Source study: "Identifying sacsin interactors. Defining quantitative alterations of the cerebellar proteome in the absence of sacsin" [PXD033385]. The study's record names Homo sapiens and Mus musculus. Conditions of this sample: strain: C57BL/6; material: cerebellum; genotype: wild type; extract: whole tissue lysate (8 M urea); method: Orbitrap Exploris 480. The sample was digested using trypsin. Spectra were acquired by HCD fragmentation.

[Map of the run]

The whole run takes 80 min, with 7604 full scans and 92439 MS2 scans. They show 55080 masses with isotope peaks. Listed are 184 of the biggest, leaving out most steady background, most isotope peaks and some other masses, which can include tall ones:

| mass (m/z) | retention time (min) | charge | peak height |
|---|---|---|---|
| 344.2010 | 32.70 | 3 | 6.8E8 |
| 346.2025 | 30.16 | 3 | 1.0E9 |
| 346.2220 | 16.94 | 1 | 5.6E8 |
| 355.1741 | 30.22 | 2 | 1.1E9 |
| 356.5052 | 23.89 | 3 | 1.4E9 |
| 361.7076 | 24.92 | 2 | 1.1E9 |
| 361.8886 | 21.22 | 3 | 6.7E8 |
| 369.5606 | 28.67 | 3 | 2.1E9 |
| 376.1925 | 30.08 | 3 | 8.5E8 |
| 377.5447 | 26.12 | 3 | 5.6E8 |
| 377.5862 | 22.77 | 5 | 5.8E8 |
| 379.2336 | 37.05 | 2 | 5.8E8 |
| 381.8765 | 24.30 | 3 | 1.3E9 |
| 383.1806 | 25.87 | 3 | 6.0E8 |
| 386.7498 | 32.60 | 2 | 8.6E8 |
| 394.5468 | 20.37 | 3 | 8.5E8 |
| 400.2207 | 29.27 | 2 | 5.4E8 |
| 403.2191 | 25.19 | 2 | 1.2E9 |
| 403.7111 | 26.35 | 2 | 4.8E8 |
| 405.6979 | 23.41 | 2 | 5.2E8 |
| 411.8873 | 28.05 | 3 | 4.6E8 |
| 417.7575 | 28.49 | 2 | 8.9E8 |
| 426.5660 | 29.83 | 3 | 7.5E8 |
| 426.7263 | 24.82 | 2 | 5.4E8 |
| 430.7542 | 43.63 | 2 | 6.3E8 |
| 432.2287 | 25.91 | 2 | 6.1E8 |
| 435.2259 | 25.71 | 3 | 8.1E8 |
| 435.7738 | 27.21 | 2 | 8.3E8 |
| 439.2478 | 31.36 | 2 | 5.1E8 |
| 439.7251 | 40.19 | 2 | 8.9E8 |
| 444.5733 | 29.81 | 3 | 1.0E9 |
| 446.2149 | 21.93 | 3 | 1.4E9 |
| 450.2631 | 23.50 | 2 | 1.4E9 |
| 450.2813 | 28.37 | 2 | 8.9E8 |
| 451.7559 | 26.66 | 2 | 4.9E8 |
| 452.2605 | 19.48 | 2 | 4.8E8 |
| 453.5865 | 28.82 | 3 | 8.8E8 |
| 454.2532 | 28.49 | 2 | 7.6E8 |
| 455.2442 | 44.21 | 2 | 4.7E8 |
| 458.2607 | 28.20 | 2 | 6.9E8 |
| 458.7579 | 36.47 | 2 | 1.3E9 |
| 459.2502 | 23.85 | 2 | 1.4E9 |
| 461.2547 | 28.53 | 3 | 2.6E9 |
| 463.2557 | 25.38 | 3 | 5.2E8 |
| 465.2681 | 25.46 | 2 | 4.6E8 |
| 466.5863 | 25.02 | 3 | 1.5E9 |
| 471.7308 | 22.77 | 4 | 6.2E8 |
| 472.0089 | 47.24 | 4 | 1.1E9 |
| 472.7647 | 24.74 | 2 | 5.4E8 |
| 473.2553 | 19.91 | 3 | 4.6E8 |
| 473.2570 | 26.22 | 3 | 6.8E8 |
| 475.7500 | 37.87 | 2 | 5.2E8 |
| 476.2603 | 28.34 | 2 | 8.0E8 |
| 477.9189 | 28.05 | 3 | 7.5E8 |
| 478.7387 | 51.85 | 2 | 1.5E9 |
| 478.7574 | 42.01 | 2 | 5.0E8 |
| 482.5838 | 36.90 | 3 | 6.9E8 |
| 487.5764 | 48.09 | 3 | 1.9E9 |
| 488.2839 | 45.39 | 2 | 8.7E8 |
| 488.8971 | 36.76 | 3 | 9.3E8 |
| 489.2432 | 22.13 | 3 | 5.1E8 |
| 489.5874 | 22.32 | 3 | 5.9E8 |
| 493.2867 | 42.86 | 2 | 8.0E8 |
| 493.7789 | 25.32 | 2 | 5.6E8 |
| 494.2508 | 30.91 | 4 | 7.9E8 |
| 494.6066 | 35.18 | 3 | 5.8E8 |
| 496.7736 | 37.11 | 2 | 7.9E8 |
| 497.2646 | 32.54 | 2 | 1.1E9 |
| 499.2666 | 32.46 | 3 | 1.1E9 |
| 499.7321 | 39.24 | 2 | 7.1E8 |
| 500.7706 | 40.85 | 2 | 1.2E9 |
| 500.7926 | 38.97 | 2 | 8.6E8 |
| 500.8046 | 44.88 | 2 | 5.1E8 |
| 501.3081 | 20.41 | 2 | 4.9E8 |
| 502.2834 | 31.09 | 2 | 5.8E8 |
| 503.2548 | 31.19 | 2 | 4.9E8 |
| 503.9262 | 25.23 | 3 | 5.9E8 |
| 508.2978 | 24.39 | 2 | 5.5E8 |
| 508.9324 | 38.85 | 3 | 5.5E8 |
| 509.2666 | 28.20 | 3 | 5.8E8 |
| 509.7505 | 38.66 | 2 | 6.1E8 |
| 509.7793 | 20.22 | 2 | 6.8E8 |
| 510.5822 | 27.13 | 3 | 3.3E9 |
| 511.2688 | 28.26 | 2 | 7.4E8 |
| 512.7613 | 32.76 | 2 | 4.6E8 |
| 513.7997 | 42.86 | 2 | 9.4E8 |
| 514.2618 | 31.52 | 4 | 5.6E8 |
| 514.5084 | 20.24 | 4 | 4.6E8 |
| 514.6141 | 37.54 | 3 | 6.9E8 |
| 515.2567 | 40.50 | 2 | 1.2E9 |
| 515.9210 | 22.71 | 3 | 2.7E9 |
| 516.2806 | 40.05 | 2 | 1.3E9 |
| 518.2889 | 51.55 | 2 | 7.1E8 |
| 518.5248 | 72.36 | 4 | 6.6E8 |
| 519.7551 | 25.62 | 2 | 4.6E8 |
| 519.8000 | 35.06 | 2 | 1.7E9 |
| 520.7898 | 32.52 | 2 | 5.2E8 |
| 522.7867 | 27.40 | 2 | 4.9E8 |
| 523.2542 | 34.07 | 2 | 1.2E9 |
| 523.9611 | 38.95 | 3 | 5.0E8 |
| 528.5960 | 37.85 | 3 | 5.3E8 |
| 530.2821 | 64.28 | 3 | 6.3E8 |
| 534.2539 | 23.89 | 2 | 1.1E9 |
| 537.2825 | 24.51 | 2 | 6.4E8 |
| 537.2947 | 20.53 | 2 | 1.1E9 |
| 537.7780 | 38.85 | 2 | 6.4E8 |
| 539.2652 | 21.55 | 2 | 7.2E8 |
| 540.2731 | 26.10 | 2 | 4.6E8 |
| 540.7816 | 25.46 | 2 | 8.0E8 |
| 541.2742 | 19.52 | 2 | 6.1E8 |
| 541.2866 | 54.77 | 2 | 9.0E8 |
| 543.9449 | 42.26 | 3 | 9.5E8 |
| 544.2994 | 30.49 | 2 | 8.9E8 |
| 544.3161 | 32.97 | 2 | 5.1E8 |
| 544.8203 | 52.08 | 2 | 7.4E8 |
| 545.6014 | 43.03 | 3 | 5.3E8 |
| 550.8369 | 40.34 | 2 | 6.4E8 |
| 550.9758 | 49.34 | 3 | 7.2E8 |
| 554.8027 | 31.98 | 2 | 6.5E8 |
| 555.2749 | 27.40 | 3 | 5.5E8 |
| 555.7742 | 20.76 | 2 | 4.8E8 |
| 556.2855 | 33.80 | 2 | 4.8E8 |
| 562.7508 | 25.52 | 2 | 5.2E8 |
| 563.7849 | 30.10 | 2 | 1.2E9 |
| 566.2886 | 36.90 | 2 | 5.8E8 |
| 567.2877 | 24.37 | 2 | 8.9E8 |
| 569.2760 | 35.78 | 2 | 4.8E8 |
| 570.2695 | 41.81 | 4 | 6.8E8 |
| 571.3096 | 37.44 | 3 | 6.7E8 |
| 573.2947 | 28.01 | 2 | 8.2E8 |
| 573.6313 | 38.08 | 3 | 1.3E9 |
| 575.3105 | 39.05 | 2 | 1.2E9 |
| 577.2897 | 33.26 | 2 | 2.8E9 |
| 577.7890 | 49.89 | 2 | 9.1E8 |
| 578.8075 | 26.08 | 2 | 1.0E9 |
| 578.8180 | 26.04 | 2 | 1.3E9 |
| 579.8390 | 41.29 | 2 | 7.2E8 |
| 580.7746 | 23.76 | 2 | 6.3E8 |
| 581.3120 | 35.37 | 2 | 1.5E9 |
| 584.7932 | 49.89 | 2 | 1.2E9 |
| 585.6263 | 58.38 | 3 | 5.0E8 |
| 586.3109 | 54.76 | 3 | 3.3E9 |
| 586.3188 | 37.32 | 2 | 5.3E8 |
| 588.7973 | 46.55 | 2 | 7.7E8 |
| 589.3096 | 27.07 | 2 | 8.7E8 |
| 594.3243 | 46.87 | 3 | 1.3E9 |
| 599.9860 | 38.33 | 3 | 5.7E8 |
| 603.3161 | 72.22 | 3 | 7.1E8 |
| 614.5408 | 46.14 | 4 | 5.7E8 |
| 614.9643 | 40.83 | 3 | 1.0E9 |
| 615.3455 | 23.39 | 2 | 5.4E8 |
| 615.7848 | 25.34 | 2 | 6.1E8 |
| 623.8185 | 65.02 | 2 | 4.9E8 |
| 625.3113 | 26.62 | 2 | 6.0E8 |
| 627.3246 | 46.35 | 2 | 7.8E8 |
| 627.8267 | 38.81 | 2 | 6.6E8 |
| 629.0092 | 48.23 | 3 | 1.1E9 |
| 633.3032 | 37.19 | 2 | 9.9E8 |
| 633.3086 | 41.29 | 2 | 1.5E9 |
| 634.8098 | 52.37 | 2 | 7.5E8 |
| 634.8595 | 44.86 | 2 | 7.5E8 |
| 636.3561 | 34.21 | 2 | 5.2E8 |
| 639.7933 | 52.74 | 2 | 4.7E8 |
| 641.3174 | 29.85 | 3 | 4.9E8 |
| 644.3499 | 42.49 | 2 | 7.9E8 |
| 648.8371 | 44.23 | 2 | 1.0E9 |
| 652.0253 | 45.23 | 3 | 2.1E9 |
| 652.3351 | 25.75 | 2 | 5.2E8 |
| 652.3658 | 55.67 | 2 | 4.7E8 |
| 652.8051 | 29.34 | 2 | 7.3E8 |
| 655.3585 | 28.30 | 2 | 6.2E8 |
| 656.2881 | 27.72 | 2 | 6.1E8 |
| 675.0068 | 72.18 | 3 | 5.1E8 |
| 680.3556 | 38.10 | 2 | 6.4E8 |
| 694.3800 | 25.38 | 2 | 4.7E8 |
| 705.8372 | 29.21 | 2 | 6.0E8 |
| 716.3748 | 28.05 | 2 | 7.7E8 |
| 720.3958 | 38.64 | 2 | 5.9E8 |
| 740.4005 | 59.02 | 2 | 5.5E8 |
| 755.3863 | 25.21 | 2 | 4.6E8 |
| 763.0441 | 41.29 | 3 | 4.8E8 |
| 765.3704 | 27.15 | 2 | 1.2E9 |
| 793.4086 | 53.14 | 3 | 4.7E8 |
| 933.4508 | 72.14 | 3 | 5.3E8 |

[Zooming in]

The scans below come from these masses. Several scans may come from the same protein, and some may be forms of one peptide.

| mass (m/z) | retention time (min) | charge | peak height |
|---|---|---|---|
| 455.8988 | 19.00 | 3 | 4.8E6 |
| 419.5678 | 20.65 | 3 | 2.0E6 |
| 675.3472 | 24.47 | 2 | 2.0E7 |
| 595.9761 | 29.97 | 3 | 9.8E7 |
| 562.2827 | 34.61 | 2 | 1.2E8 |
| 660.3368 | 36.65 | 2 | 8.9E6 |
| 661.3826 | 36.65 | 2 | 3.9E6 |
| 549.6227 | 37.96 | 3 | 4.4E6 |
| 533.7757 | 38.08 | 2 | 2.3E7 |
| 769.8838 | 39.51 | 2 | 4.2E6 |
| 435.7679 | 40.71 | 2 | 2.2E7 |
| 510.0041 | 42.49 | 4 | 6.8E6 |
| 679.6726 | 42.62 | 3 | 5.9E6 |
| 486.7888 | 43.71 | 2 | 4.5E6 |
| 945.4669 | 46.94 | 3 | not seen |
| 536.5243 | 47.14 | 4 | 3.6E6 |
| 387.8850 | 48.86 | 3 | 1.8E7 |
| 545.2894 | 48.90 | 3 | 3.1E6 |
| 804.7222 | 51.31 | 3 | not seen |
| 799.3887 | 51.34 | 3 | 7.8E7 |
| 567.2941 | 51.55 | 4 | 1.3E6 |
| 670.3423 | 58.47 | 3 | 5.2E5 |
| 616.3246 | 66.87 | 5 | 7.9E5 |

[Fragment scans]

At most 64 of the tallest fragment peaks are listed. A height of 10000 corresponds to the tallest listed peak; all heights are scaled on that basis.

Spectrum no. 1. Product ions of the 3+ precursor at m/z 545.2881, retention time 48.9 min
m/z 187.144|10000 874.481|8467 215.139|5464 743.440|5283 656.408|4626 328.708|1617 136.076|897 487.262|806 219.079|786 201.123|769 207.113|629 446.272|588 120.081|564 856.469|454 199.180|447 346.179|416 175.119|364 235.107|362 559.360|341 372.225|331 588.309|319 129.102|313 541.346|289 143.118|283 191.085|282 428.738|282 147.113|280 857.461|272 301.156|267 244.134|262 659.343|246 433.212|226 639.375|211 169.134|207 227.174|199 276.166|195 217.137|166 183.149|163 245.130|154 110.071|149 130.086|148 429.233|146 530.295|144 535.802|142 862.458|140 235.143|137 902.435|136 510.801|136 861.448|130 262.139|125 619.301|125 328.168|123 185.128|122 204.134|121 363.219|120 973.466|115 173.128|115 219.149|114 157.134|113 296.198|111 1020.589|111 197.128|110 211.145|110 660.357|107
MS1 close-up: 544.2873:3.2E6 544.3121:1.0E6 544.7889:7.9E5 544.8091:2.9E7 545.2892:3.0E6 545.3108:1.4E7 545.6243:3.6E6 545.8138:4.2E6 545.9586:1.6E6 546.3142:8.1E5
Call: AYLTVLADQATPTNR (very likely, 90%)
Annotated peaks: y1+ = 175.12; y4+ = 487.26; y4++ = 244.13; y5+ = 588.31; y6+ = 659.34; y8+ = 902.44; y9+ = 973.47; b2+ = 235.11; b5-H2O+ = 530.30; a2+ = 207.11; imm. Y = 136.08
Looks chimeric with: TLMSPLGITR/2 at m/z 544.81, with b2+ = 215.14; y2+ = 276.17; b3+ = 346.18; b4+ = 433.21; y4+ = 446.27; y6+ = 656.41; y7+ = 743.44; y8+ = 874.48

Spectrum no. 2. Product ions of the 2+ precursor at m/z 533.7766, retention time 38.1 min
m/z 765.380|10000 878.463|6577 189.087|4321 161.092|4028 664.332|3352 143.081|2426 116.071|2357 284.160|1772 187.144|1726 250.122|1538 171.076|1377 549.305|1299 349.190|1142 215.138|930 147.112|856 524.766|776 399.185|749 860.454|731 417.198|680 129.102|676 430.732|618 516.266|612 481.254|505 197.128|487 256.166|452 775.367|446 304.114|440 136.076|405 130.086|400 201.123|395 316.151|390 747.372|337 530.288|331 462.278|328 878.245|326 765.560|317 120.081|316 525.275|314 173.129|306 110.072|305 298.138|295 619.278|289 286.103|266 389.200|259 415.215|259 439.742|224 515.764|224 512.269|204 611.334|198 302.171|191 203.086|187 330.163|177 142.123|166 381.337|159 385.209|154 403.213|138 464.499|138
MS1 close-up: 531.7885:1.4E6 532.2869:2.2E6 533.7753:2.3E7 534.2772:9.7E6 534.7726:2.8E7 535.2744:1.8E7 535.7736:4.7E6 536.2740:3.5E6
Call: STLTDSLVCK (near certain, 99%)
Annotated peaks: y1+ = 147.11; y2+ = 250.12; y3+ = 349.19; y4+ = 462.28; y5+ = 549.31; y6+ = 664.33; y7+ = 765.38; y8+ = 878.46; b2+ = 189.09; b3+ = 302.17; b4+ = 403.21; y1-H2O+ = 129.10; y1-NH3+ = 130.09; y7-H2O+ = 747.37; y8-H2O+ = 860.45; y8-H2O++ = 430.73; y9-H2O++ = 481.25; b2-H2O+ = 171.08; b3-H2O+ = 284.16; b4-H2O+ = 385.21; a2+ = 161.09; precursor-H2O++ = 524.77; int(SL-CO) = 173.13; int(TL-CO) = 187.14; int(TL-H2O) = 197.13; int(SL) = 201.12; int(VC) = 203.09; int(TL) = 215.14; int(TDS-H2O) = 286.10; int(DSL-H2O) = 298.14; int(TDS) = 304.11; int(DSL) = 316.15; int(LTD) = 330.16; int(DSLV) = 415.22; int(LTDS) = 417.20

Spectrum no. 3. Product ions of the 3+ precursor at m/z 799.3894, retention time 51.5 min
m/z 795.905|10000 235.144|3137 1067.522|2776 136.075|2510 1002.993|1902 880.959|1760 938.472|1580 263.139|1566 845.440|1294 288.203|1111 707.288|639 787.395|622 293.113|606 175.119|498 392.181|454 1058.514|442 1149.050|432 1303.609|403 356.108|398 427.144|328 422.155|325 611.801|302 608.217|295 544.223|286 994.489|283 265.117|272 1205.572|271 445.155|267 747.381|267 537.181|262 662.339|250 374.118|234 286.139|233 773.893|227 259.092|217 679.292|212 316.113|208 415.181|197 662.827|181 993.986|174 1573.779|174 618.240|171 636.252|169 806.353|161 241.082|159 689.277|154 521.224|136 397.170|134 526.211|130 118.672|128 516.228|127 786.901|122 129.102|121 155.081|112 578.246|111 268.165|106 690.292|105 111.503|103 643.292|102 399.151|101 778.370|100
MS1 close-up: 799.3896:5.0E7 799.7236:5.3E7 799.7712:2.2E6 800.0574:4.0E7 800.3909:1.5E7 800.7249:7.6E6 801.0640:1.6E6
Call: VYEEDAVPGLTPC(cam)RFTGSEIR (near certain, 99%)
Annotated peaks: y1+ = 175.12; y2+ = 288.20; y10++ = 611.80; y13++ = 747.38; y14++ = 795.91; y15++ = 845.44; y16++ = 880.96; y17++ = 938.47; y18++ = 1002.99; y19++ = 1067.52; y20++ = 1149.05; b2+ = 263.14; b3+ = 392.18; b4+ = 521.22; b5+ = 636.25; b6+ = 707.29; b7+ = 806.35; y10-NH3+ = 1205.57; y14-NH3+ = 1573.78; y14-H2O++ = 786.90; y14-NH3++ = 787.40; y18-H2O++ = 993.99; y18-NH3++ = 994.49; y19-H2O++ = 1058.51; b5-H2O+ = 618.24; b6-H2O+ = 689.28; a2+ = 235.14; a6+ = 679.29; int(PG) = 155.08; int(EE-H2O) = 241.08; int(EE) = 259.09; int(YE-CO) = 265.12; int(AVP) = 268.17; int(DAV) = 286.14; int(YE) = 293.11; int(EDA) = 316.11; int(EED-H2O) = 356.11; int(EED) = 374.12; int(EDAV) = 415.18; int(YEE) = 422.16; int(EEDA) = 445.16; int(YEED) = 537.18; imm. Y = 136.08

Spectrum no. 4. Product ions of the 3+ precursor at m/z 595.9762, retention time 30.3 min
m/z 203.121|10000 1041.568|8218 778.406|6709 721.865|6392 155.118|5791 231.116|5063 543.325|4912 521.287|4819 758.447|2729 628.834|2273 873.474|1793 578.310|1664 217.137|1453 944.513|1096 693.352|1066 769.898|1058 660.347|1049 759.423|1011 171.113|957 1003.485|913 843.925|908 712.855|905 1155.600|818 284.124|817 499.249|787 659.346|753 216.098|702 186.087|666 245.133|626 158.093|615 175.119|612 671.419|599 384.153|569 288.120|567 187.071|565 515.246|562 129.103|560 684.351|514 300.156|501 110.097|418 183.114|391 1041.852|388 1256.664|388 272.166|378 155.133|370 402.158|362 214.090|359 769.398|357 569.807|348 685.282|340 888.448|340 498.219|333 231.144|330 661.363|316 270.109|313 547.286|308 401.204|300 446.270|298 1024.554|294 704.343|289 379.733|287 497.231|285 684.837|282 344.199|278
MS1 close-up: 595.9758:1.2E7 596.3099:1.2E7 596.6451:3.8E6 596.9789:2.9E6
Call: VMLGETNPADSKPGTIR (near certain, 99%)
Annotated peaks: y1+ = 175.12; y4+ = 446.27; y5+ = 543.33; y5++ = 272.17; y6+ = 671.42; y7+ = 758.45; y7++ = 379.73; y8+ = 873.47; y9+ = 944.51; y10+ = 1041.57; y10++ = 521.29; y11+ = 1155.60; y11++ = 578.31; y12+ = 1256.66; y12++ = 628.83; y13++ = 693.35; y14++ = 721.87; y15++ = 778.41; y16++ = 843.93; b2+ = 231.12; b3+ = 344.20; y1-NH3+ = 158.09; y10-NH3+ = 1024.55; y13-H2O++ = 684.35; y13-NH3++ = 684.84; y14-H2O++ = 712.86; y15-H2O++ = 769.40; y15-NH3++ = 769.90; a2+ = 203.12; int(LG) = 171.11; int(GE) = 187.07; int(TN) = 216.10; int(ML-CO) = 217.14; int(ML) = 245.13; int(GET-H2O) = 270.11; int(PAD) = 284.12; int(GET) = 288.12; int(LGE) = 300.16; int(LGET) = 401.20; int(GETN) = 402.16; int(PADSK) = 499.25

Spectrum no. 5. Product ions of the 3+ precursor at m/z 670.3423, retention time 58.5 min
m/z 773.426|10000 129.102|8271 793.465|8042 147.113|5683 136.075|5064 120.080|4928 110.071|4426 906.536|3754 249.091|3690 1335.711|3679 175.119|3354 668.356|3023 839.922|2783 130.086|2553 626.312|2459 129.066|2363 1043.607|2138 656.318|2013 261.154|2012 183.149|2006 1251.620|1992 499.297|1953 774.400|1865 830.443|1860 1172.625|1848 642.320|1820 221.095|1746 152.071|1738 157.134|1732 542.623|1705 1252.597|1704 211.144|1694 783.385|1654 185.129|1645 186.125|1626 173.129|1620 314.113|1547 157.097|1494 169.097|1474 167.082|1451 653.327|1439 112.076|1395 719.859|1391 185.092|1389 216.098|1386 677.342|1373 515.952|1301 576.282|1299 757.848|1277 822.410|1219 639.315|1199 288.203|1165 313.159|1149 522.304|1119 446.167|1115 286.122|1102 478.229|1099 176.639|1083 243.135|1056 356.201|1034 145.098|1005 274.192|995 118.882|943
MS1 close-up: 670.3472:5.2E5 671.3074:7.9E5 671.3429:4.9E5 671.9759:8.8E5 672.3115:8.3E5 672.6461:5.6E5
Call: M(ox)TTNPIYEHIGYATLLR (near certain, 99%)
Annotated peaks: y1+ = 175.12; y2+ = 288.20; y7+ = 793.47; y8+ = 906.54; y9+ = 1043.61; y9++ = 522.30; y10+ = 1172.63; y11+ = 1335.71; y11++ = 668.36; y13++ = 773.43; y14++ = 830.44; b2+ = 249.09; b2-CH4SO+ = 185.09; b4-H2O+ = 446.17; b6-H2O+ = 656.32; a2+ = 221.10; int(PI-CO) = 183.15; int(PI) = 211.14; int(TN) = 216.10; imm. H = 110.07; imm. Y = 136.08

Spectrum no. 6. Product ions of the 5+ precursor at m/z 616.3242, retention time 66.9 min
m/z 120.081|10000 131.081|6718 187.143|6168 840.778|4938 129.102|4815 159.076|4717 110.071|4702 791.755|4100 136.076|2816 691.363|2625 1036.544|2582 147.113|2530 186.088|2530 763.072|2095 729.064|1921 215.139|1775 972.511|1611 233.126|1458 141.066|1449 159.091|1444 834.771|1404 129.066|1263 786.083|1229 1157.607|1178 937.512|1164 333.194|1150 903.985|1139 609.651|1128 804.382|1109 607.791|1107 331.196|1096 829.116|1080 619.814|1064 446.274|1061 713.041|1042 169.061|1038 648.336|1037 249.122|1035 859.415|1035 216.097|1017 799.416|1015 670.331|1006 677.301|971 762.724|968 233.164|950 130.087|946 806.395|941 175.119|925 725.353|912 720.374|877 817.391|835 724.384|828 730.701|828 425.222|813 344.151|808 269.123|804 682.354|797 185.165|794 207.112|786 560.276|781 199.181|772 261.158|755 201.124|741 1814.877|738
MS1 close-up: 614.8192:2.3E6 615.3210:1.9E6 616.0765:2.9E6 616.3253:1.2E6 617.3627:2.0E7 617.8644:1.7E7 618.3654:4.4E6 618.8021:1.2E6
Call: SAGQTLFSTIGAHGTLLQHSTWHTVIWK (very likely, 90%)
Annotated peaks: y1+ = 147.11; y2+ = 333.19; y3+ = 446.27; y9+ = 1157.61; y15++ = 903.99; y16++ = 972.51; y18++ = 1036.54; y18+++ = 691.36; y19+++ = 729.06; y21+++ = 791.76; y22+++ = 840.78; b2+ = 159.08; b3+ = 216.10; b4+ = 344.15; y1-H2O+ = 129.10; y1-NH3+ = 130.09; b2-H2O+ = 141.07; a2+ = 131.08; int(AG) = 129.07; int(GQ) = 186.09; int(TL-CO) = 187.14; int(TV) = 201.12; int(TL) = 215.14; int(LF-CO) = 233.16; int(LF) = 261.16; imm. H = 110.07; imm. F = 120.08; imm. W = 159.09

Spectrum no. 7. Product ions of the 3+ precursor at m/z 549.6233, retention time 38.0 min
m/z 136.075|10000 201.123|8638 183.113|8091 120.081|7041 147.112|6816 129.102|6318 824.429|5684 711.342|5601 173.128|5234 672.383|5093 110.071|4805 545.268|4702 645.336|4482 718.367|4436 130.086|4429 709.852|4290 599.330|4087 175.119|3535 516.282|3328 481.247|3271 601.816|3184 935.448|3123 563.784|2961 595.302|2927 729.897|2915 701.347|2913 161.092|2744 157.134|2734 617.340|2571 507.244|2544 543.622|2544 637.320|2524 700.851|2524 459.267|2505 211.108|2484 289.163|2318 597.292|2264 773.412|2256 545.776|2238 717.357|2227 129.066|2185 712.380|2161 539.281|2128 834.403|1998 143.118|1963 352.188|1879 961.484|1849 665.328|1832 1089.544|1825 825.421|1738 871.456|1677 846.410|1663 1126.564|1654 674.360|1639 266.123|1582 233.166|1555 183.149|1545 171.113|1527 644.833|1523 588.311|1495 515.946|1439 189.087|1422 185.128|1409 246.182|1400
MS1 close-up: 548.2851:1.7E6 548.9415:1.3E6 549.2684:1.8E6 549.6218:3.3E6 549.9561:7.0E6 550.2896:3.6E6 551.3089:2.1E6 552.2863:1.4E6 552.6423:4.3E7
Call: TSDHRPVYGLFQVK (near certain, 99%)
Annotated peaks: y1+ = 147.11; y2+ = 246.18; y11++ = 672.38; y12++ = 729.90; y13++ = 773.41; y13+++ = 515.95; b2+ = 189.09; b9++ = 507.24; b10+ = 1126.56; b10++ = 563.78; b11++ = 637.32; b12++ = 701.35; y1-H2O+ = 129.10; y1-NH3+ = 130.09; a2+ = 161.09; precursor-H2O+++ = 543.62; int(YGLF) = 481.25; imm. H = 110.07; imm. F = 120.08; imm. Y = 136.08

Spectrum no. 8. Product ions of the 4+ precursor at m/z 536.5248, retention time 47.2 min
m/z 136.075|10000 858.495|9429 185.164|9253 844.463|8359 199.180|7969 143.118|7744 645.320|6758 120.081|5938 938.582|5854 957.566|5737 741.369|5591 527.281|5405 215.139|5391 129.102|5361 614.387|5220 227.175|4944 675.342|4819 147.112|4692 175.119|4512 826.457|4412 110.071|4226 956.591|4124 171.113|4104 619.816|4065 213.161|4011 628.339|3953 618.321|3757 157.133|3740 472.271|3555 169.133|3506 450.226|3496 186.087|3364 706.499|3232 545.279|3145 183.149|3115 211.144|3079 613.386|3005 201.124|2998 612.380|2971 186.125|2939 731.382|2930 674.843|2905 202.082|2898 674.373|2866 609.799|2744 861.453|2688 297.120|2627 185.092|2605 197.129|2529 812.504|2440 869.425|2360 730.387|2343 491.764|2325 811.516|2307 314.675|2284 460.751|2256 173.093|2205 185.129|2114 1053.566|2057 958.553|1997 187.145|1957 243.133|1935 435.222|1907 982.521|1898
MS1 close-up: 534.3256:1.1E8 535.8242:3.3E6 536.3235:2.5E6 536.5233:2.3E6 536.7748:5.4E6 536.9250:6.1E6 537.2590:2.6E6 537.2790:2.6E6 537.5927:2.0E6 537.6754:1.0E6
Call: ARPFPDGLAEDIDKGEVSAR (very likely, 90%)
Annotated peaks: y1+ = 175.12; y6+ = 618.32; y8+ = 861.45; y10++ = 545.28; y11++ = 609.80; y12++ = 645.32; y14++ = 730.39; b4+ = 472.27; b7+ = 741.37; imm. F = 120.08

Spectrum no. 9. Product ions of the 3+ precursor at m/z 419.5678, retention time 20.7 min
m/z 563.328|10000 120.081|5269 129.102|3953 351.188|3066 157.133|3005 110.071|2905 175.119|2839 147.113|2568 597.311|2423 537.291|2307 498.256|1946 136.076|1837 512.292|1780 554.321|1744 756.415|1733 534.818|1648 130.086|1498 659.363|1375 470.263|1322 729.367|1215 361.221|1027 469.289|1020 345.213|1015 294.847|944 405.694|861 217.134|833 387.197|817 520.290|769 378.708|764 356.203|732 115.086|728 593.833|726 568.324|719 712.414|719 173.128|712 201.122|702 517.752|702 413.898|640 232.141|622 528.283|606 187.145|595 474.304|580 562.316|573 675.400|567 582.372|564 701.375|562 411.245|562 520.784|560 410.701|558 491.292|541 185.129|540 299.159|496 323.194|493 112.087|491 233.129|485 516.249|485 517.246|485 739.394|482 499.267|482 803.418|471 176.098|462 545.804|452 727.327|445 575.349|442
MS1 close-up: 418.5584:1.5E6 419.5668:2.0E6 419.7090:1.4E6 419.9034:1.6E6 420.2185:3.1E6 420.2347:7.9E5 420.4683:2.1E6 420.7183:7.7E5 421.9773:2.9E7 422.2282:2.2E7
Call: MGSIRHTISVR (near certain, 99%)
Annotated peaks: y1+ = 175.12; y3+ = 361.22; y4+ = 474.30; y5+ = 575.35; y6+ = 712.41; y9++ = 534.82; y10++ = 563.33; y10-H2O++ = 554.32; precursor-NH3+++ = 413.90; imm. H = 110.07; imm. R-NH3 = 112.09

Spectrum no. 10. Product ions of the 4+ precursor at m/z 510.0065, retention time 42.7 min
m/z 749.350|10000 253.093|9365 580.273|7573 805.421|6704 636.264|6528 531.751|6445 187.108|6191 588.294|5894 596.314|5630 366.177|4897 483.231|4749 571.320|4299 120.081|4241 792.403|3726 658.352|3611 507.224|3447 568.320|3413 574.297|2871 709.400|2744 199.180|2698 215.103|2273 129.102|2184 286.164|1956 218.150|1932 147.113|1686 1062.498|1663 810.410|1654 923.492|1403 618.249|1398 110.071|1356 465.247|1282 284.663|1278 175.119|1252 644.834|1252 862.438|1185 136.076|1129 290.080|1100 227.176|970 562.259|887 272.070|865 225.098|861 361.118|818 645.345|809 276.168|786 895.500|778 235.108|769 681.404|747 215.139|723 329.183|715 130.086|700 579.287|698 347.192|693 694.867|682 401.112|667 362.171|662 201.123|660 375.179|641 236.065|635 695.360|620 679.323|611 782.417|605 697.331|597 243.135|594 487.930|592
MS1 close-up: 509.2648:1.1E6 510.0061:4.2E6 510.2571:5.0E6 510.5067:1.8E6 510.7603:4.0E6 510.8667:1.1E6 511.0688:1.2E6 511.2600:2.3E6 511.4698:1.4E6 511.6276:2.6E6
Call: DHIVDPRDNILIEC(cam)EAK (near certain, 99%)
Annotated peaks: y1+ = 147.11; y2+ = 218.15; y3+ = 347.19; y4+ = 507.22; y5+ = 636.26; y6+ = 749.35; y6++ = 375.18; y7+ = 862.44; b2+ = 253.09; b3+ = 366.18; b4+ = 465.25; b5+ = 580.27; b9+ = 1062.50; b9++ = 531.75; b10++ = 588.29; b11++ = 644.83; y1-H2O+ = 129.10; y1-NH3+ = 130.09; y2-NH3+ = 201.12; y3-H2O+ = 329.18; y5-H2O+ = 618.25; b5-H2O+ = 562.26; b10-H2O++ = 579.29; a2+ = 225.10; int(VD-CO) = 187.11; int(IL-CO) = 199.18; int(VD) = 215.10; int(IE-CO) = 215.14; int(IL) = 227.18; int(IE) = 243.14; int(EC(cam)-H2O) = 272.07; int(EC(cam)) = 290.08; int(C(cam)EA) = 361.12; int(PRDN) = 483.23; int(PRDNI) = 596.31; int(PRDNIL) = 709.40; imm. H = 110.07

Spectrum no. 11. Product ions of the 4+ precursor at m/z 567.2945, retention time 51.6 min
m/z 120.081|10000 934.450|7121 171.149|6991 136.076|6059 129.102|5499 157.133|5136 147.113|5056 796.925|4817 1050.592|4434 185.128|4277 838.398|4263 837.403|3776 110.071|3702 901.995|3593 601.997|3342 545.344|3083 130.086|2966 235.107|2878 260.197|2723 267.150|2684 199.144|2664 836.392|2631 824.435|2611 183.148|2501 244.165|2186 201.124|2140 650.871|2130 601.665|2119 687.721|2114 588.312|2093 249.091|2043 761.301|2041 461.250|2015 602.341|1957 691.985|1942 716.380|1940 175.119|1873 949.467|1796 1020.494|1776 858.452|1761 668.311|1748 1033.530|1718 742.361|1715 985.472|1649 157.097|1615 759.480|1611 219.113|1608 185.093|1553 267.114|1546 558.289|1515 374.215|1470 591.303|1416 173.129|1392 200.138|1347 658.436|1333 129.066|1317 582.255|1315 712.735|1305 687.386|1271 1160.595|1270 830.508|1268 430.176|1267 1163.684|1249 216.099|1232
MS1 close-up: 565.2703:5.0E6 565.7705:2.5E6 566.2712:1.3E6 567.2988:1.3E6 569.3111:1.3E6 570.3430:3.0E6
Compared with scan 5, this peptide measures about 257.14 Da heavier. Recurring here: that scan's b2+. Moved by the same mass, divided by the ion's charge: scan 5's y2+ to 545.34 (y4+ here), y7+ to 1050.59 (y9+ here), y8+ to 1163.68 (y10+ here), y9++ to 650.87 (y11++ here), y11++ to 796.93 (y13++ here).
Call: M(ox)TTNPIYEHIGYATLLREK (near certain, 99%)
Annotated peaks: y1+ = 147.11; y4+ = 545.34; y6+ = 759.48; y7+ = 830.51; y9+ = 1050.59; y10+ = 1163.68; y11++ = 650.87; y13++ = 796.93; y15++ = 902.00; y15+++ = 601.67; b2+ = 249.09; y1-H2O+ = 129.10; y1-NH3+ = 130.09; b2-CH4SO+ = 185.09; imm. H = 110.07; imm. Y = 136.08; y15+++ iso1 = 602.00

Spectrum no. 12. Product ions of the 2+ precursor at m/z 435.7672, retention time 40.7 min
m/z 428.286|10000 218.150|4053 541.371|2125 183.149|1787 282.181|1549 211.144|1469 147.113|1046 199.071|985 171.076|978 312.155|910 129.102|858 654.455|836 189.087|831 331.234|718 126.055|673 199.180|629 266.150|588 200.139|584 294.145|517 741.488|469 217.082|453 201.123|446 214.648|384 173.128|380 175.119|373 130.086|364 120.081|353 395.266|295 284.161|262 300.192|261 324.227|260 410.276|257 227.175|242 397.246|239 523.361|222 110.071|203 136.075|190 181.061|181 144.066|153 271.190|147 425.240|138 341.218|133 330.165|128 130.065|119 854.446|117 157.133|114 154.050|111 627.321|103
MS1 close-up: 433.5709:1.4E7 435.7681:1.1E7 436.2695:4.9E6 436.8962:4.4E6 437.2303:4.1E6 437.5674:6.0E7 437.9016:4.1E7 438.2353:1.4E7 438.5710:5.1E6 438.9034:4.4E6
Call: ESLLPIAK (near certain, 99%)
Annotated peaks: y1+ = 147.11; y2+ = 218.15; y3+ = 331.23; y4+ = 428.29; y4++ = 214.65; y5+ = 541.37; y5++ = 271.19; y6+ = 654.46; y7+ = 741.49; b2+ = 217.08; b3+ = 330.17; y1-H2O+ = 129.10; y1-NH3+ = 130.09; y2-H2O+ = 200.14; y2-NH3+ = 201.12; y4-H2O+ = 410.28; b2-H2O+ = 199.07; b3-H2O+ = 312.16; b4-H2O+ = 425.24; a2+ = 189.09; int(LP-CO) = 183.15; int(LL-CO) = 199.18; int(LP) = 211.14; int(LL) = 227.18; int(PIA) = 282.18; int(LLP) = 324.23; int(LPIA) = 395.27

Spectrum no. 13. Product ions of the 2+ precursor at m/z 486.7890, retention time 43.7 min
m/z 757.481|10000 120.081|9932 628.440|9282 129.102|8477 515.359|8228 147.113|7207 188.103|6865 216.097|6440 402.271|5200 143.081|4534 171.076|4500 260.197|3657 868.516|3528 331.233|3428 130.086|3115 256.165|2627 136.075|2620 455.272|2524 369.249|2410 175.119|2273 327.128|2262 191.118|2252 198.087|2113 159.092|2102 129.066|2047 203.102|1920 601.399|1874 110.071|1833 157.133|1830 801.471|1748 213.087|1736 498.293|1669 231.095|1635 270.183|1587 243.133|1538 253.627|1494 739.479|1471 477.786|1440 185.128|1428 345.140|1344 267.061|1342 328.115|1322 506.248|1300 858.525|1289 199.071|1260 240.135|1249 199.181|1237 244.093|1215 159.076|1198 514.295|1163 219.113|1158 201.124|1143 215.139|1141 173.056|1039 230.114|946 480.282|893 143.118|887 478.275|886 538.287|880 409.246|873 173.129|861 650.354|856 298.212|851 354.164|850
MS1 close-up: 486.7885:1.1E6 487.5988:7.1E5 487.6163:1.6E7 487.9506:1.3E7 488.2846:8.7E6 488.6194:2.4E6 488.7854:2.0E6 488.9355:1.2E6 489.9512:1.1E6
Call: NTEILAALK (near certain, 99%)
Annotated peaks: y1+ = 147.11; y2+ = 260.20; y3+ = 331.23; y4+ = 402.27; y5+ = 515.36; y6+ = 628.44; y7+ = 757.48; y8+ = 858.53; b2+ = 216.10; b3+ = 345.14; y1-H2O+ = 129.10; y1-NH3+ = 130.09; b2-H2O+ = 198.09; b2-NH3+ = 199.07; b3-H2O+ = 327.13; b3-NH3+ = 328.12; a2+ = 188.10; precursor-H2O++ = 477.79; precursor-NH3++ = 478.28; int(AA) = 143.08; int(LA-CO) = 157.13; int(LA) = 185.13; int(EI-CO) = 215.14; int(EI) = 243.13; int(LAA) = 256.17; int(ILA) = 298.21; int(ILAA) = 369.25

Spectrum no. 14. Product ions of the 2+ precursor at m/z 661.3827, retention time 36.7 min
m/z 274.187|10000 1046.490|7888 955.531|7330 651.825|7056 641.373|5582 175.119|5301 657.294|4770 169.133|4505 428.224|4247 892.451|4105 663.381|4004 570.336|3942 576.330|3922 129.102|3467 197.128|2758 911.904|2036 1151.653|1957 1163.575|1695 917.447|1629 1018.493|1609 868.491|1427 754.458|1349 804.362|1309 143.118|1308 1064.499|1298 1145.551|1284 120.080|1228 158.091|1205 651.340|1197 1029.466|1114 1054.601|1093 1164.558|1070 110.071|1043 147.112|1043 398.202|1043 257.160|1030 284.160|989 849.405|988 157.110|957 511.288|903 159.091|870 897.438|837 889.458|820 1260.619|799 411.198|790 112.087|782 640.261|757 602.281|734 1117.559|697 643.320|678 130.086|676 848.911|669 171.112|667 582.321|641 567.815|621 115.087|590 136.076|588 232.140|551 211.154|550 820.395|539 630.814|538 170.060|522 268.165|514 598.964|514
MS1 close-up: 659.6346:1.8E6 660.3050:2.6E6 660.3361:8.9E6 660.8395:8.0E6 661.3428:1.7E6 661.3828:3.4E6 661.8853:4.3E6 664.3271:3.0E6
Call: AVPVSNIAPAAVGR (near certain, 99%)
Annotated peaks: y1+ = 175.12; y2+ = 232.14; y6+ = 570.34; y7+ = 641.37; y8+ = 754.46; y9+ = 868.49; y10+ = 955.53; y11+ = 1054.60; y12+ = 1151.65; y12++ = 576.33; b2+ = 171.11; b3+ = 268.17; y1-H2O+ = 157.11; y1-NH3+ = 158.09; y12-NH3++ = 567.82; b7-H2O+ = 663.38; a2+ = 143.12; int(PVS) = 284.16; int(PVSN) = 398.20; int(PVSNI) = 511.29; int(PVSNIA) = 582.32; imm. R-NH3 = 112.09
Looks chimeric with: RVGDNDFLEVR/2 at m/z 660.34, with y2+ = 274.19; b4+ = 428.22; b6+ = 657.29; b7+ = 804.36; y7+ = 892.45; b8+ = 917.45; b9+ = 1046.49; y9+ = 1064.50; b10+ = 1145.55; y10+ = 1163.58

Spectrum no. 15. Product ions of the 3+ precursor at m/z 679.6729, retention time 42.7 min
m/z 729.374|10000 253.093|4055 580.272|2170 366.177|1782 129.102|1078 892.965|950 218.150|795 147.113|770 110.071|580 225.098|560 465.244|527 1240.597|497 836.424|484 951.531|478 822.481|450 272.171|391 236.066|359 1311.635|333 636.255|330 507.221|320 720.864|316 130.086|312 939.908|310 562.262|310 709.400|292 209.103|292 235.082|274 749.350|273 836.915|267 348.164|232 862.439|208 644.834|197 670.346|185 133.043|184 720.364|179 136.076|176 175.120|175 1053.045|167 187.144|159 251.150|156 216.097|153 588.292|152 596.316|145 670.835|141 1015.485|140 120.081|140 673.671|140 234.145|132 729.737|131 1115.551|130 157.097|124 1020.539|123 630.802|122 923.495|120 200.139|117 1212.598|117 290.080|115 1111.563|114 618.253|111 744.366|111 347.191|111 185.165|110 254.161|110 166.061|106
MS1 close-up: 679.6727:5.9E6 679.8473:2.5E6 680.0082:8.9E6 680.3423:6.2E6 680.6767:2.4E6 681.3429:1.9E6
The same neutral mass as scan 10, at another charge and at about the same time. The peaks in common include that scan's b10++, b11++, y1+, y2+, y3+, y4+, y6+ and y7+.
Call: DHIVDPRDNILIEC(cam)EAK (near certain, 99%)
Annotated peaks: y1+ = 147.11; y2+ = 218.15; y3+ = 347.19; y4+ = 507.22; y6+ = 749.35; y7+ = 862.44; y12++ = 729.37; y14++ = 836.42; y15++ = 892.97; b2+ = 253.09; b3+ = 366.18; b4+ = 465.24; b5+ = 580.27; b10++ = 588.29; b11++ = 644.83; y1-H2O+ = 129.10; y1-NH3+ = 130.09; y2-H2O+ = 200.14; y5-H2O+ = 618.25; y12-H2O++ = 720.36; y12-NH3++ = 720.86; b2-H2O+ = 235.08; b3-H2O+ = 348.16; b5-H2O+ = 562.26; b14-H2O++ = 836.92; a2+ = 225.10; precursor-H2O+++ = 673.67; int(HI) = 251.15; int(PR) = 254.16; int(EC(cam)) = 290.08; int(PRDNI) = 596.32; int(PRDNIL) = 709.40; imm. H = 110.07; imm. C(cam) = 133.04

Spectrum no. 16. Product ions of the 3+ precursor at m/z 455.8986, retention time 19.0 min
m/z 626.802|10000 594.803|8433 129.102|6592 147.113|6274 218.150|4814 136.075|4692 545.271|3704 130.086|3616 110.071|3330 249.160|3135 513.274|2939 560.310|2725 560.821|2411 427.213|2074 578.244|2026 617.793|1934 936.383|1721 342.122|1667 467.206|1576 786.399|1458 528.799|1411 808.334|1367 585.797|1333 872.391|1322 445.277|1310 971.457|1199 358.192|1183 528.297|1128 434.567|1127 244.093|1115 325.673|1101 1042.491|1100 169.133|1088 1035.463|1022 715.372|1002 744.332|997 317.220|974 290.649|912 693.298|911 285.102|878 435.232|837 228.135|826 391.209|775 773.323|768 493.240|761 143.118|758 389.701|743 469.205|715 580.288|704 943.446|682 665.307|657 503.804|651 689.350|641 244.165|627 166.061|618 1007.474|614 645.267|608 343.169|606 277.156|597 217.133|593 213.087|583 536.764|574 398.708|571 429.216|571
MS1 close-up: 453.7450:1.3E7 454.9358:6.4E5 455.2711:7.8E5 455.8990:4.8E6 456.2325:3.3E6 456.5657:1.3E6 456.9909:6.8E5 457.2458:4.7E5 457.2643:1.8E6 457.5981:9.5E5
Call: IYRM(ox)PEDQVAK (near certain, 99%)
Annotated peaks: y1+ = 147.11; y2+ = 218.15; y3+ = 317.22; y4+ = 445.28; y5+ = 560.31; y6+ = 689.35; y7+ = 786.40; y9++ = 545.27; y10++ = 626.80; b2+ = 277.16; b3++ = 217.13; b4+ = 580.29; b4++ = 290.65; y1-H2O+ = 129.10; y1-NH3+ = 130.09; y9-CH4SO++ = 513.27; y9-NH3++ = 536.76; y10-CH4SO++ = 594.80; y10-H2O++ = 617.79; a2+ = 249.16; precursor-CH4SO+++ = 434.57; int(QV) = 228.14; int(DQ) = 244.09; int(YRM(ox)) = 467.21; imm. Y = 136.08

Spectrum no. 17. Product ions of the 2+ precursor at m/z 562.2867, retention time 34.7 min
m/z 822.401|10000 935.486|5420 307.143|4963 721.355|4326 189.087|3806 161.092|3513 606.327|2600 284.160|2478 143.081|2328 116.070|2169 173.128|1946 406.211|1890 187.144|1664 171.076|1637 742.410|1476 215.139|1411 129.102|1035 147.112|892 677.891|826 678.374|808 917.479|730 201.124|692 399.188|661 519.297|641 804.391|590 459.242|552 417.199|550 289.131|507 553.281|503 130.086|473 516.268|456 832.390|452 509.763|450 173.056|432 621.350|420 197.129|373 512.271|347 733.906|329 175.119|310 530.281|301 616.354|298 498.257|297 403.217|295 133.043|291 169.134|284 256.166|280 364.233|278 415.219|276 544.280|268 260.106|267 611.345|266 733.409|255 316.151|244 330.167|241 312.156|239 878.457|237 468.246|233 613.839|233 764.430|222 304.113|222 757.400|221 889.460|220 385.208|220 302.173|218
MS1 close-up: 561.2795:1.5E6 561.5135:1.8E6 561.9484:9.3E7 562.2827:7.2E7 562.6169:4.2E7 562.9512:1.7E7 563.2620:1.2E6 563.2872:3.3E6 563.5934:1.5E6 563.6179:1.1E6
Compared with scan 2, this peptide measures about 57.02 Da heavier. The peaks in common include that scan's b2+, b3+, b4+ and y1+. Shifted by that mass: scan 2's y2+ to 307.14, y3+ to 406.21, y4+ to 519.30, y5+ to 606.33, y6+ to 721.36.
Call: STLTDSLVC(cam)K (near certain, 99%)
Annotated peaks: y1+ = 147.11; y2+ = 307.14; y3+ = 406.21; y4+ = 519.30; y5+ = 606.33; y6+ = 721.36; y7+ = 822.40; y8+ = 935.49; y8++ = 468.25; b2+ = 189.09; b3+ = 302.17; b4+ = 403.22; y1-H2O+ = 129.10; y1-NH3+ = 130.09; y2-H2O+ = 289.13; y7-H2O+ = 804.39; y8-H2O+ = 917.48; y8-H2O++ = 459.24; y9-H2O++ = 509.76; b2-H2O+ = 171.08; b3-H2O+ = 284.16; b4-H2O+ = 385.21; a2+ = 161.09; precursor-H2O++ = 553.28; int(SL-CO) = 173.13; int(TL-CO) = 187.14; int(TL-H2O) = 197.13; int(SL) = 201.12; int(TL) = 215.14; int(VC(cam)) = 260.11; int(TDS) = 304.11; int(LTD-H2O) = 312.16; int(DSL) = 316.15; int(LTD) = 330.17; int(DSLV) = 415.22; int(LTDS) = 417.20; imm. C(cam) = 133.04

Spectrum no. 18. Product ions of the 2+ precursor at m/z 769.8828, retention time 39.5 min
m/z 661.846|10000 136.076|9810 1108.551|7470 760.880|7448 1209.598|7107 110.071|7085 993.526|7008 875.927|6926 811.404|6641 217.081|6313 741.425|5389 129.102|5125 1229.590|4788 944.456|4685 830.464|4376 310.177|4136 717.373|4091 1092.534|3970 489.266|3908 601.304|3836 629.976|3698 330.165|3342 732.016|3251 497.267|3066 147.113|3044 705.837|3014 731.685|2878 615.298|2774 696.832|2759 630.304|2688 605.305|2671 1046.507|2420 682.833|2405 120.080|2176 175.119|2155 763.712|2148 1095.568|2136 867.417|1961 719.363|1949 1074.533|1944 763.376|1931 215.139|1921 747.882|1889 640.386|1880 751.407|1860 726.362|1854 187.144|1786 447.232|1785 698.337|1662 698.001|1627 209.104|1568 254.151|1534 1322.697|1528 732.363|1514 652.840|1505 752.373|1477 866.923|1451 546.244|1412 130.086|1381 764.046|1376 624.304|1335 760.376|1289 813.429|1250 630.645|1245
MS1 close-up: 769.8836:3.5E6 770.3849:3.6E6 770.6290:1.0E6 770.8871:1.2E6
Call: TDLTDYLNRHYK (near certain, 99%)
Annotated peaks: y1+ = 147.11; y2+ = 310.18; y3+ = 447.23; y5+ = 717.37; y6+ = 830.46; y7+ = 993.53; y7++ = 497.27; y8+ = 1108.55; y9+ = 1209.60; y9++ = 605.31; y10+ = 1322.70; y10++ = 661.85; y11++ = 719.36; b2+ = 217.08; b3+ = 330.17; b5+ = 546.24; b9+ = 1092.53; b10+ = 1229.59; b10++ = 615.30; b11++ = 696.83; y1-H2O+ = 129.10; y1-NH3+ = 130.09; y6-NH3+ = 813.43; y10-H2O++ = 652.84; precursor-H2O++ = 760.88; int(LT-CO) = 187.14; int(LT) = 215.14; imm. H = 110.07; imm. Y = 136.08

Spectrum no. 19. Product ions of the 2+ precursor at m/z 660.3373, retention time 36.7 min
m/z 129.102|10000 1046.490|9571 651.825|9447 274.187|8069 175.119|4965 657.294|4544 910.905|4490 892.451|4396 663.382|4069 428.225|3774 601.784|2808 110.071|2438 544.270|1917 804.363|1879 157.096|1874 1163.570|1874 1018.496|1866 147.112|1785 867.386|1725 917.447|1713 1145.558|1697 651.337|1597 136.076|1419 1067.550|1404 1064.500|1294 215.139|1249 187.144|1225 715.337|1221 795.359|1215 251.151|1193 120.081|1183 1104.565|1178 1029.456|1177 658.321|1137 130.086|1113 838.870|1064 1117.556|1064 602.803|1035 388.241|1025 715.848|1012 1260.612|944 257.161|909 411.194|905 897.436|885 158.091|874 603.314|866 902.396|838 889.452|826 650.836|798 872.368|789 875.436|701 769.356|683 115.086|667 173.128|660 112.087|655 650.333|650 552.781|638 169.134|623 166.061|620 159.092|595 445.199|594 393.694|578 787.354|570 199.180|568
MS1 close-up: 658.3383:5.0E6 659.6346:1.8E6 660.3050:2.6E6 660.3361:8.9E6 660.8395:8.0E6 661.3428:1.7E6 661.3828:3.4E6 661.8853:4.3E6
Call: RVGDNDFLEVR (near certain, 99%)
Annotated peaks: y1+ = 175.12; y2+ = 274.19; y5+ = 663.38; y7+ = 892.45; y9+ = 1064.50; y10+ = 1163.57; b4+ = 428.23; b6+ = 657.29; b7+ = 804.36; b8+ = 917.45; b9+ = 1046.49; b10+ = 1145.56; y1-NH3+ = 158.09; y2-NH3+ = 257.16; b4-NH3+ = 411.19; b9-NH3+ = 1029.46; a8+ = 889.45; a9+ = 1018.50; a10+ = 1117.56; precursor-H2O++ = 651.34; precursor-NH3++ = 651.83; int(VG-CO) = 129.10; int(VG) = 157.10; imm. R-NH3 = 112.09; imm. F = 120.08

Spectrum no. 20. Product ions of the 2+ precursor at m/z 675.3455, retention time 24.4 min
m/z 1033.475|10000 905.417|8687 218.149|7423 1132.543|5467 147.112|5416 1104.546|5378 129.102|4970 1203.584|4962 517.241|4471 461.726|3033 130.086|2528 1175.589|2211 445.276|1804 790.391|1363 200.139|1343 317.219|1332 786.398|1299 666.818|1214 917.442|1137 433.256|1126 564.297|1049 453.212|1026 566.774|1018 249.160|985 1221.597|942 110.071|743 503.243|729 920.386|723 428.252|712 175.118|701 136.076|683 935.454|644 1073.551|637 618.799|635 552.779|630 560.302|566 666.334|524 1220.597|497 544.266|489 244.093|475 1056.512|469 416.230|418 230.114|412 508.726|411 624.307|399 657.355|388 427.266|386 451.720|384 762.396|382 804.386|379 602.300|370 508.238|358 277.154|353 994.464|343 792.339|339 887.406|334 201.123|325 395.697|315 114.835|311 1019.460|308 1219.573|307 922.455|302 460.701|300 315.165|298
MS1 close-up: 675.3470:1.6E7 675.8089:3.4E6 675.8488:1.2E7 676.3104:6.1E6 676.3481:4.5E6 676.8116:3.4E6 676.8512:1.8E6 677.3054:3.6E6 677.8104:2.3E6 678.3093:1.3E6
Relative to scan 16, this peptide measures about 16.00 Da lighter. Shared peaks include scan 16's b2+, y1+, y2+, y3+, y4+, y5+ and y7+. Shifted by that mass, divided by the ion's charge: scan 16's b4+ to 564.30, y10++ to 618.80.
Call: IYRMPEDQVAK (near certain, 99%)
Annotated peaks: y1+ = 147.11; y2+ = 218.15; y3+ = 317.22; y4+ = 445.28; y5+ = 560.30; y7+ = 786.40; y8+ = 917.44; y10++ = 618.80; b2+ = 277.15; b3+ = 433.26; b4+ = 564.30; b6+ = 790.39; b6++ = 395.70; b7+ = 905.42; b7++ = 453.21; b8+ = 1033.48; b8++ = 517.24; b9+ = 1132.54; b9++ = 566.77; b10+ = 1203.58; b10++ = 602.30; y1-H2O+ = 129.10; y1-NH3+ = 130.09; y2-H2O+ = 200.14; y2-NH3+ = 201.12; y4-H2O+ = 427.27; y4-NH3+ = 428.25; y9-NH3+ = 1056.51; y10-NH3+ = 1219.57; b3-NH3+ = 416.23; b7-H2O+ = 887.41; b8-H2O++ = 508.24; b8-NH3++ = 508.73; a2+ = 249.16; a6+ = 762.40; a9+ = 1104.55; a10+ = 1175.59; int(DQ) = 244.09; imm. Y = 136.08

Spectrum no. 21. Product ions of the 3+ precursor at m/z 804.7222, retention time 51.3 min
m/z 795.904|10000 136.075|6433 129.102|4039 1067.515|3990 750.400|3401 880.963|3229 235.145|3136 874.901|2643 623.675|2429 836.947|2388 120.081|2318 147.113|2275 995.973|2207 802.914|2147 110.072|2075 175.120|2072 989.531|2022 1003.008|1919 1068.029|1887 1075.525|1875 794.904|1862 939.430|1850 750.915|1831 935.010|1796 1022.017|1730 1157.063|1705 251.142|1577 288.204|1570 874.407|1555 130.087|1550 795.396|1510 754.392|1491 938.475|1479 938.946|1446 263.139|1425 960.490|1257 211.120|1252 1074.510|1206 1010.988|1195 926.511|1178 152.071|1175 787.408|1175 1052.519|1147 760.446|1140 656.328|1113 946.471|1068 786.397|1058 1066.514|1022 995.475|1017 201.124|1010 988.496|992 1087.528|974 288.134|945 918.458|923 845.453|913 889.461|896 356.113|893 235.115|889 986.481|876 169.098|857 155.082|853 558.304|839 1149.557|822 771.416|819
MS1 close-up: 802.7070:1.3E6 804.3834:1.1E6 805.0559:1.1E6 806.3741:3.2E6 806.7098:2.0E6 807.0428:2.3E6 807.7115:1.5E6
Call: no peptide assigned

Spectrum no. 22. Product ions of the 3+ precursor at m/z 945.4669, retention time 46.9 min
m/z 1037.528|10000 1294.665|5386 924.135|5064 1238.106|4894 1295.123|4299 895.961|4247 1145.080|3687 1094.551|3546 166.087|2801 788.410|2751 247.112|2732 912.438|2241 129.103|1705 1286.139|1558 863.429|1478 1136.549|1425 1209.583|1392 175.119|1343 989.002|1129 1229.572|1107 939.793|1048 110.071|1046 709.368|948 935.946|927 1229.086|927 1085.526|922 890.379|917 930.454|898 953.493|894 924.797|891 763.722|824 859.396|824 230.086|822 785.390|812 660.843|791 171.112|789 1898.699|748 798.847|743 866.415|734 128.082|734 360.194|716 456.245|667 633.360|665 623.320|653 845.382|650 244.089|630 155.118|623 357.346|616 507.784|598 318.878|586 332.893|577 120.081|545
Call: VM(ox)LGETNPADSKPGTIRGDFC(cam)IQVGR (very likely, 90%)
Annotated peaks: y1+ = 175.12; y11++ = 660.84; y14++ = 788.41; y16++ = 895.96; y17++ = 953.49; y18++ = 989.00; y19++ = 1037.53; y20++ = 1094.55; y21++ = 1145.08; y22++ = 1209.58; y23++ = 1238.11; y24++ = 1294.67; y24+++ = 863.43; b2+ = 247.11; b3+ = 360.19; y20-H2O++ = 1085.53; y21-NH3++ = 1136.55; y23-H2O++ = 1229.09; y23-NH3++ = 1229.57; y24-NH3++ = 1286.14; b18-NH3++ = 912.44; precursor-CH4SO+++ = 924.14; precursor-NH3+++ = 939.79; int(LG) = 171.11; imm. F = 120.08

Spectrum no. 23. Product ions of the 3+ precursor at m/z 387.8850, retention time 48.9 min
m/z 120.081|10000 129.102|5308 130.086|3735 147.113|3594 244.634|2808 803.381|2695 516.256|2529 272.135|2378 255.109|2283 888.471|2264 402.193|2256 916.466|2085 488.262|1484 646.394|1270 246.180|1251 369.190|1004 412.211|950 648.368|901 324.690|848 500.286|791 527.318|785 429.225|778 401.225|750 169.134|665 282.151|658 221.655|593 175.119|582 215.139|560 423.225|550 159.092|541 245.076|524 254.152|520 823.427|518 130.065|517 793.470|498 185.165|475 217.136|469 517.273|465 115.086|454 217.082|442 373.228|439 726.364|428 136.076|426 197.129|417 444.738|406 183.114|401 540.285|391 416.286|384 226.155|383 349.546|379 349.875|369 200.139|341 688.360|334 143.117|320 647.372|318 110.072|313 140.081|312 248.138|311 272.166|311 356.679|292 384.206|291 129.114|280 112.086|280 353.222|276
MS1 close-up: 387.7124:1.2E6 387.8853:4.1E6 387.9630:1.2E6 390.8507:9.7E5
Call: DRPFFT(-h2o)GLVK (very likely, 90%)
Annotated peaks: y1+ = 147.11; y2+ = 246.18; y4+ = 416.29; y6+ = 646.39; b2+ = 272.14; b3+ = 369.19; b4+ = 516.26; b7+ = 803.38; b7++ = 402.19; b8+ = 916.47; y1-H2O+ = 129.10; y1-NH3+ = 130.09; b2-NH3+ = 255.11; a4+ = 488.26; a8+ = 888.47; imm. R-NH3 = 112.09; imm. F = 120.08; imm. R = 129.11

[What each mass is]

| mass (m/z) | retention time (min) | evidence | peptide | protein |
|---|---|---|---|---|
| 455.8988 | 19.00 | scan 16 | IYRM(ox)PEDQVAK | Nfasc |
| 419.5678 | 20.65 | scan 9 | MGSIRHTISVR | Nfasc |
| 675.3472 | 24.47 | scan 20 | IYRMPEDQVAK | Nfasc |
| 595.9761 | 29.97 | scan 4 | VMLGETNPADSKPGTIR | Nme1nme2 (or a close relative) |
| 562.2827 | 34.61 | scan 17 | STLTDSLVC(cam)K | Eef2 |
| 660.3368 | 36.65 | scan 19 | RVGDNDFLEVR | Gtpbp1 |
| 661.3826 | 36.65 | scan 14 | AVPVSNIAPAAVGR | Pdxdc1 |
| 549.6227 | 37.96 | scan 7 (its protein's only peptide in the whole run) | TSDHRPVYGLFQVK | Inpp5e (rests on one peptide) |
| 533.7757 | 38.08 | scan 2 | STLTDSLVCK | Eef2 |
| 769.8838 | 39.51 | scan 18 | TDLTDYLNRHYK | Uqcrc1 |
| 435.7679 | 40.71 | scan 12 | ESLLPIAK | Ugp2 |
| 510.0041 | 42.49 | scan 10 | DHIVDPRDNILIEC(cam)EAK | Nfasc |
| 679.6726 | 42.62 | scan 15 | DHIVDPRDNILIEC(cam)EAK | Nfasc |
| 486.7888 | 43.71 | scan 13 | NTEILAALK | Mon2 |
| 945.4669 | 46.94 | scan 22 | VM(ox)LGETNPADSKPGTIRGDFC(cam)IQVGR | Nme1nme2 (or a close relative) |
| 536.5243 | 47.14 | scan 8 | ARPFPDGLAEDIDKGEVSAR | Eef2 |
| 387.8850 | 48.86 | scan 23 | DRPFFT(-h2o)GLVK | Nme1nme2 |
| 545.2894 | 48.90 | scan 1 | AYLTVLADQATPTNR | Nfasc |
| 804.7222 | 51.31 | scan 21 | not assigned | - |
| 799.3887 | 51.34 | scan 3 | VYEEDAVPGLTPC(cam)RFTGSEIR | Uqcrc1 |
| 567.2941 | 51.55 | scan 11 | M(ox)TTNPIYEHIGYATLLREK | Chn2 |
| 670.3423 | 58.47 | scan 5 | M(ox)TTNPIYEHIGYATLLR | Chn2 |
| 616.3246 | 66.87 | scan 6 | SAGQTLFSTIGAHGTLLQHSTWHTVIWK | Mon2 |

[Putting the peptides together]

- Scans 1, 9, 10, 15, 16 and 20: 4 peptides of Neurofascin (Nfasc, Q810U3). These scans cover residues 50-66, 322-332, 524-534 and 605-619 of its 1240 residues.
- Scans 2, 8 and 17: 2 peptides of Elongation factor 2 (Eef2, P58252). These scans cover residues 33-42 and 606-625 of its 858 residues.
- Scans 3 and 18: 2 peptides of Cytochrome b-c1 complex subunit 1, mitochondrial (Uqcrc1, Q9CZ13). These scans cover residues 214-225 and 256-276 of its 480 residues.
- Scans 4, 22 and 23: 3 peptides of Nucleoside diphosphate kinase (Nme1nme2, E9PZF0). These scans cover residues 57-66 and 89-114 of its 267 residues. 2 of the peptides could also come from a close relative.
- Scans 5 and 11: 2 peptides of Chimaerin (Chn2, Q3V2R3). These scans cover residues 147-165 of its 468 residues.
- Scans 6 and 13: 2 peptides of Protein MON2 homolog (Mon2, Q80TL7). These scans cover residues 53-61 and 1041-1068 of its 1715 residues.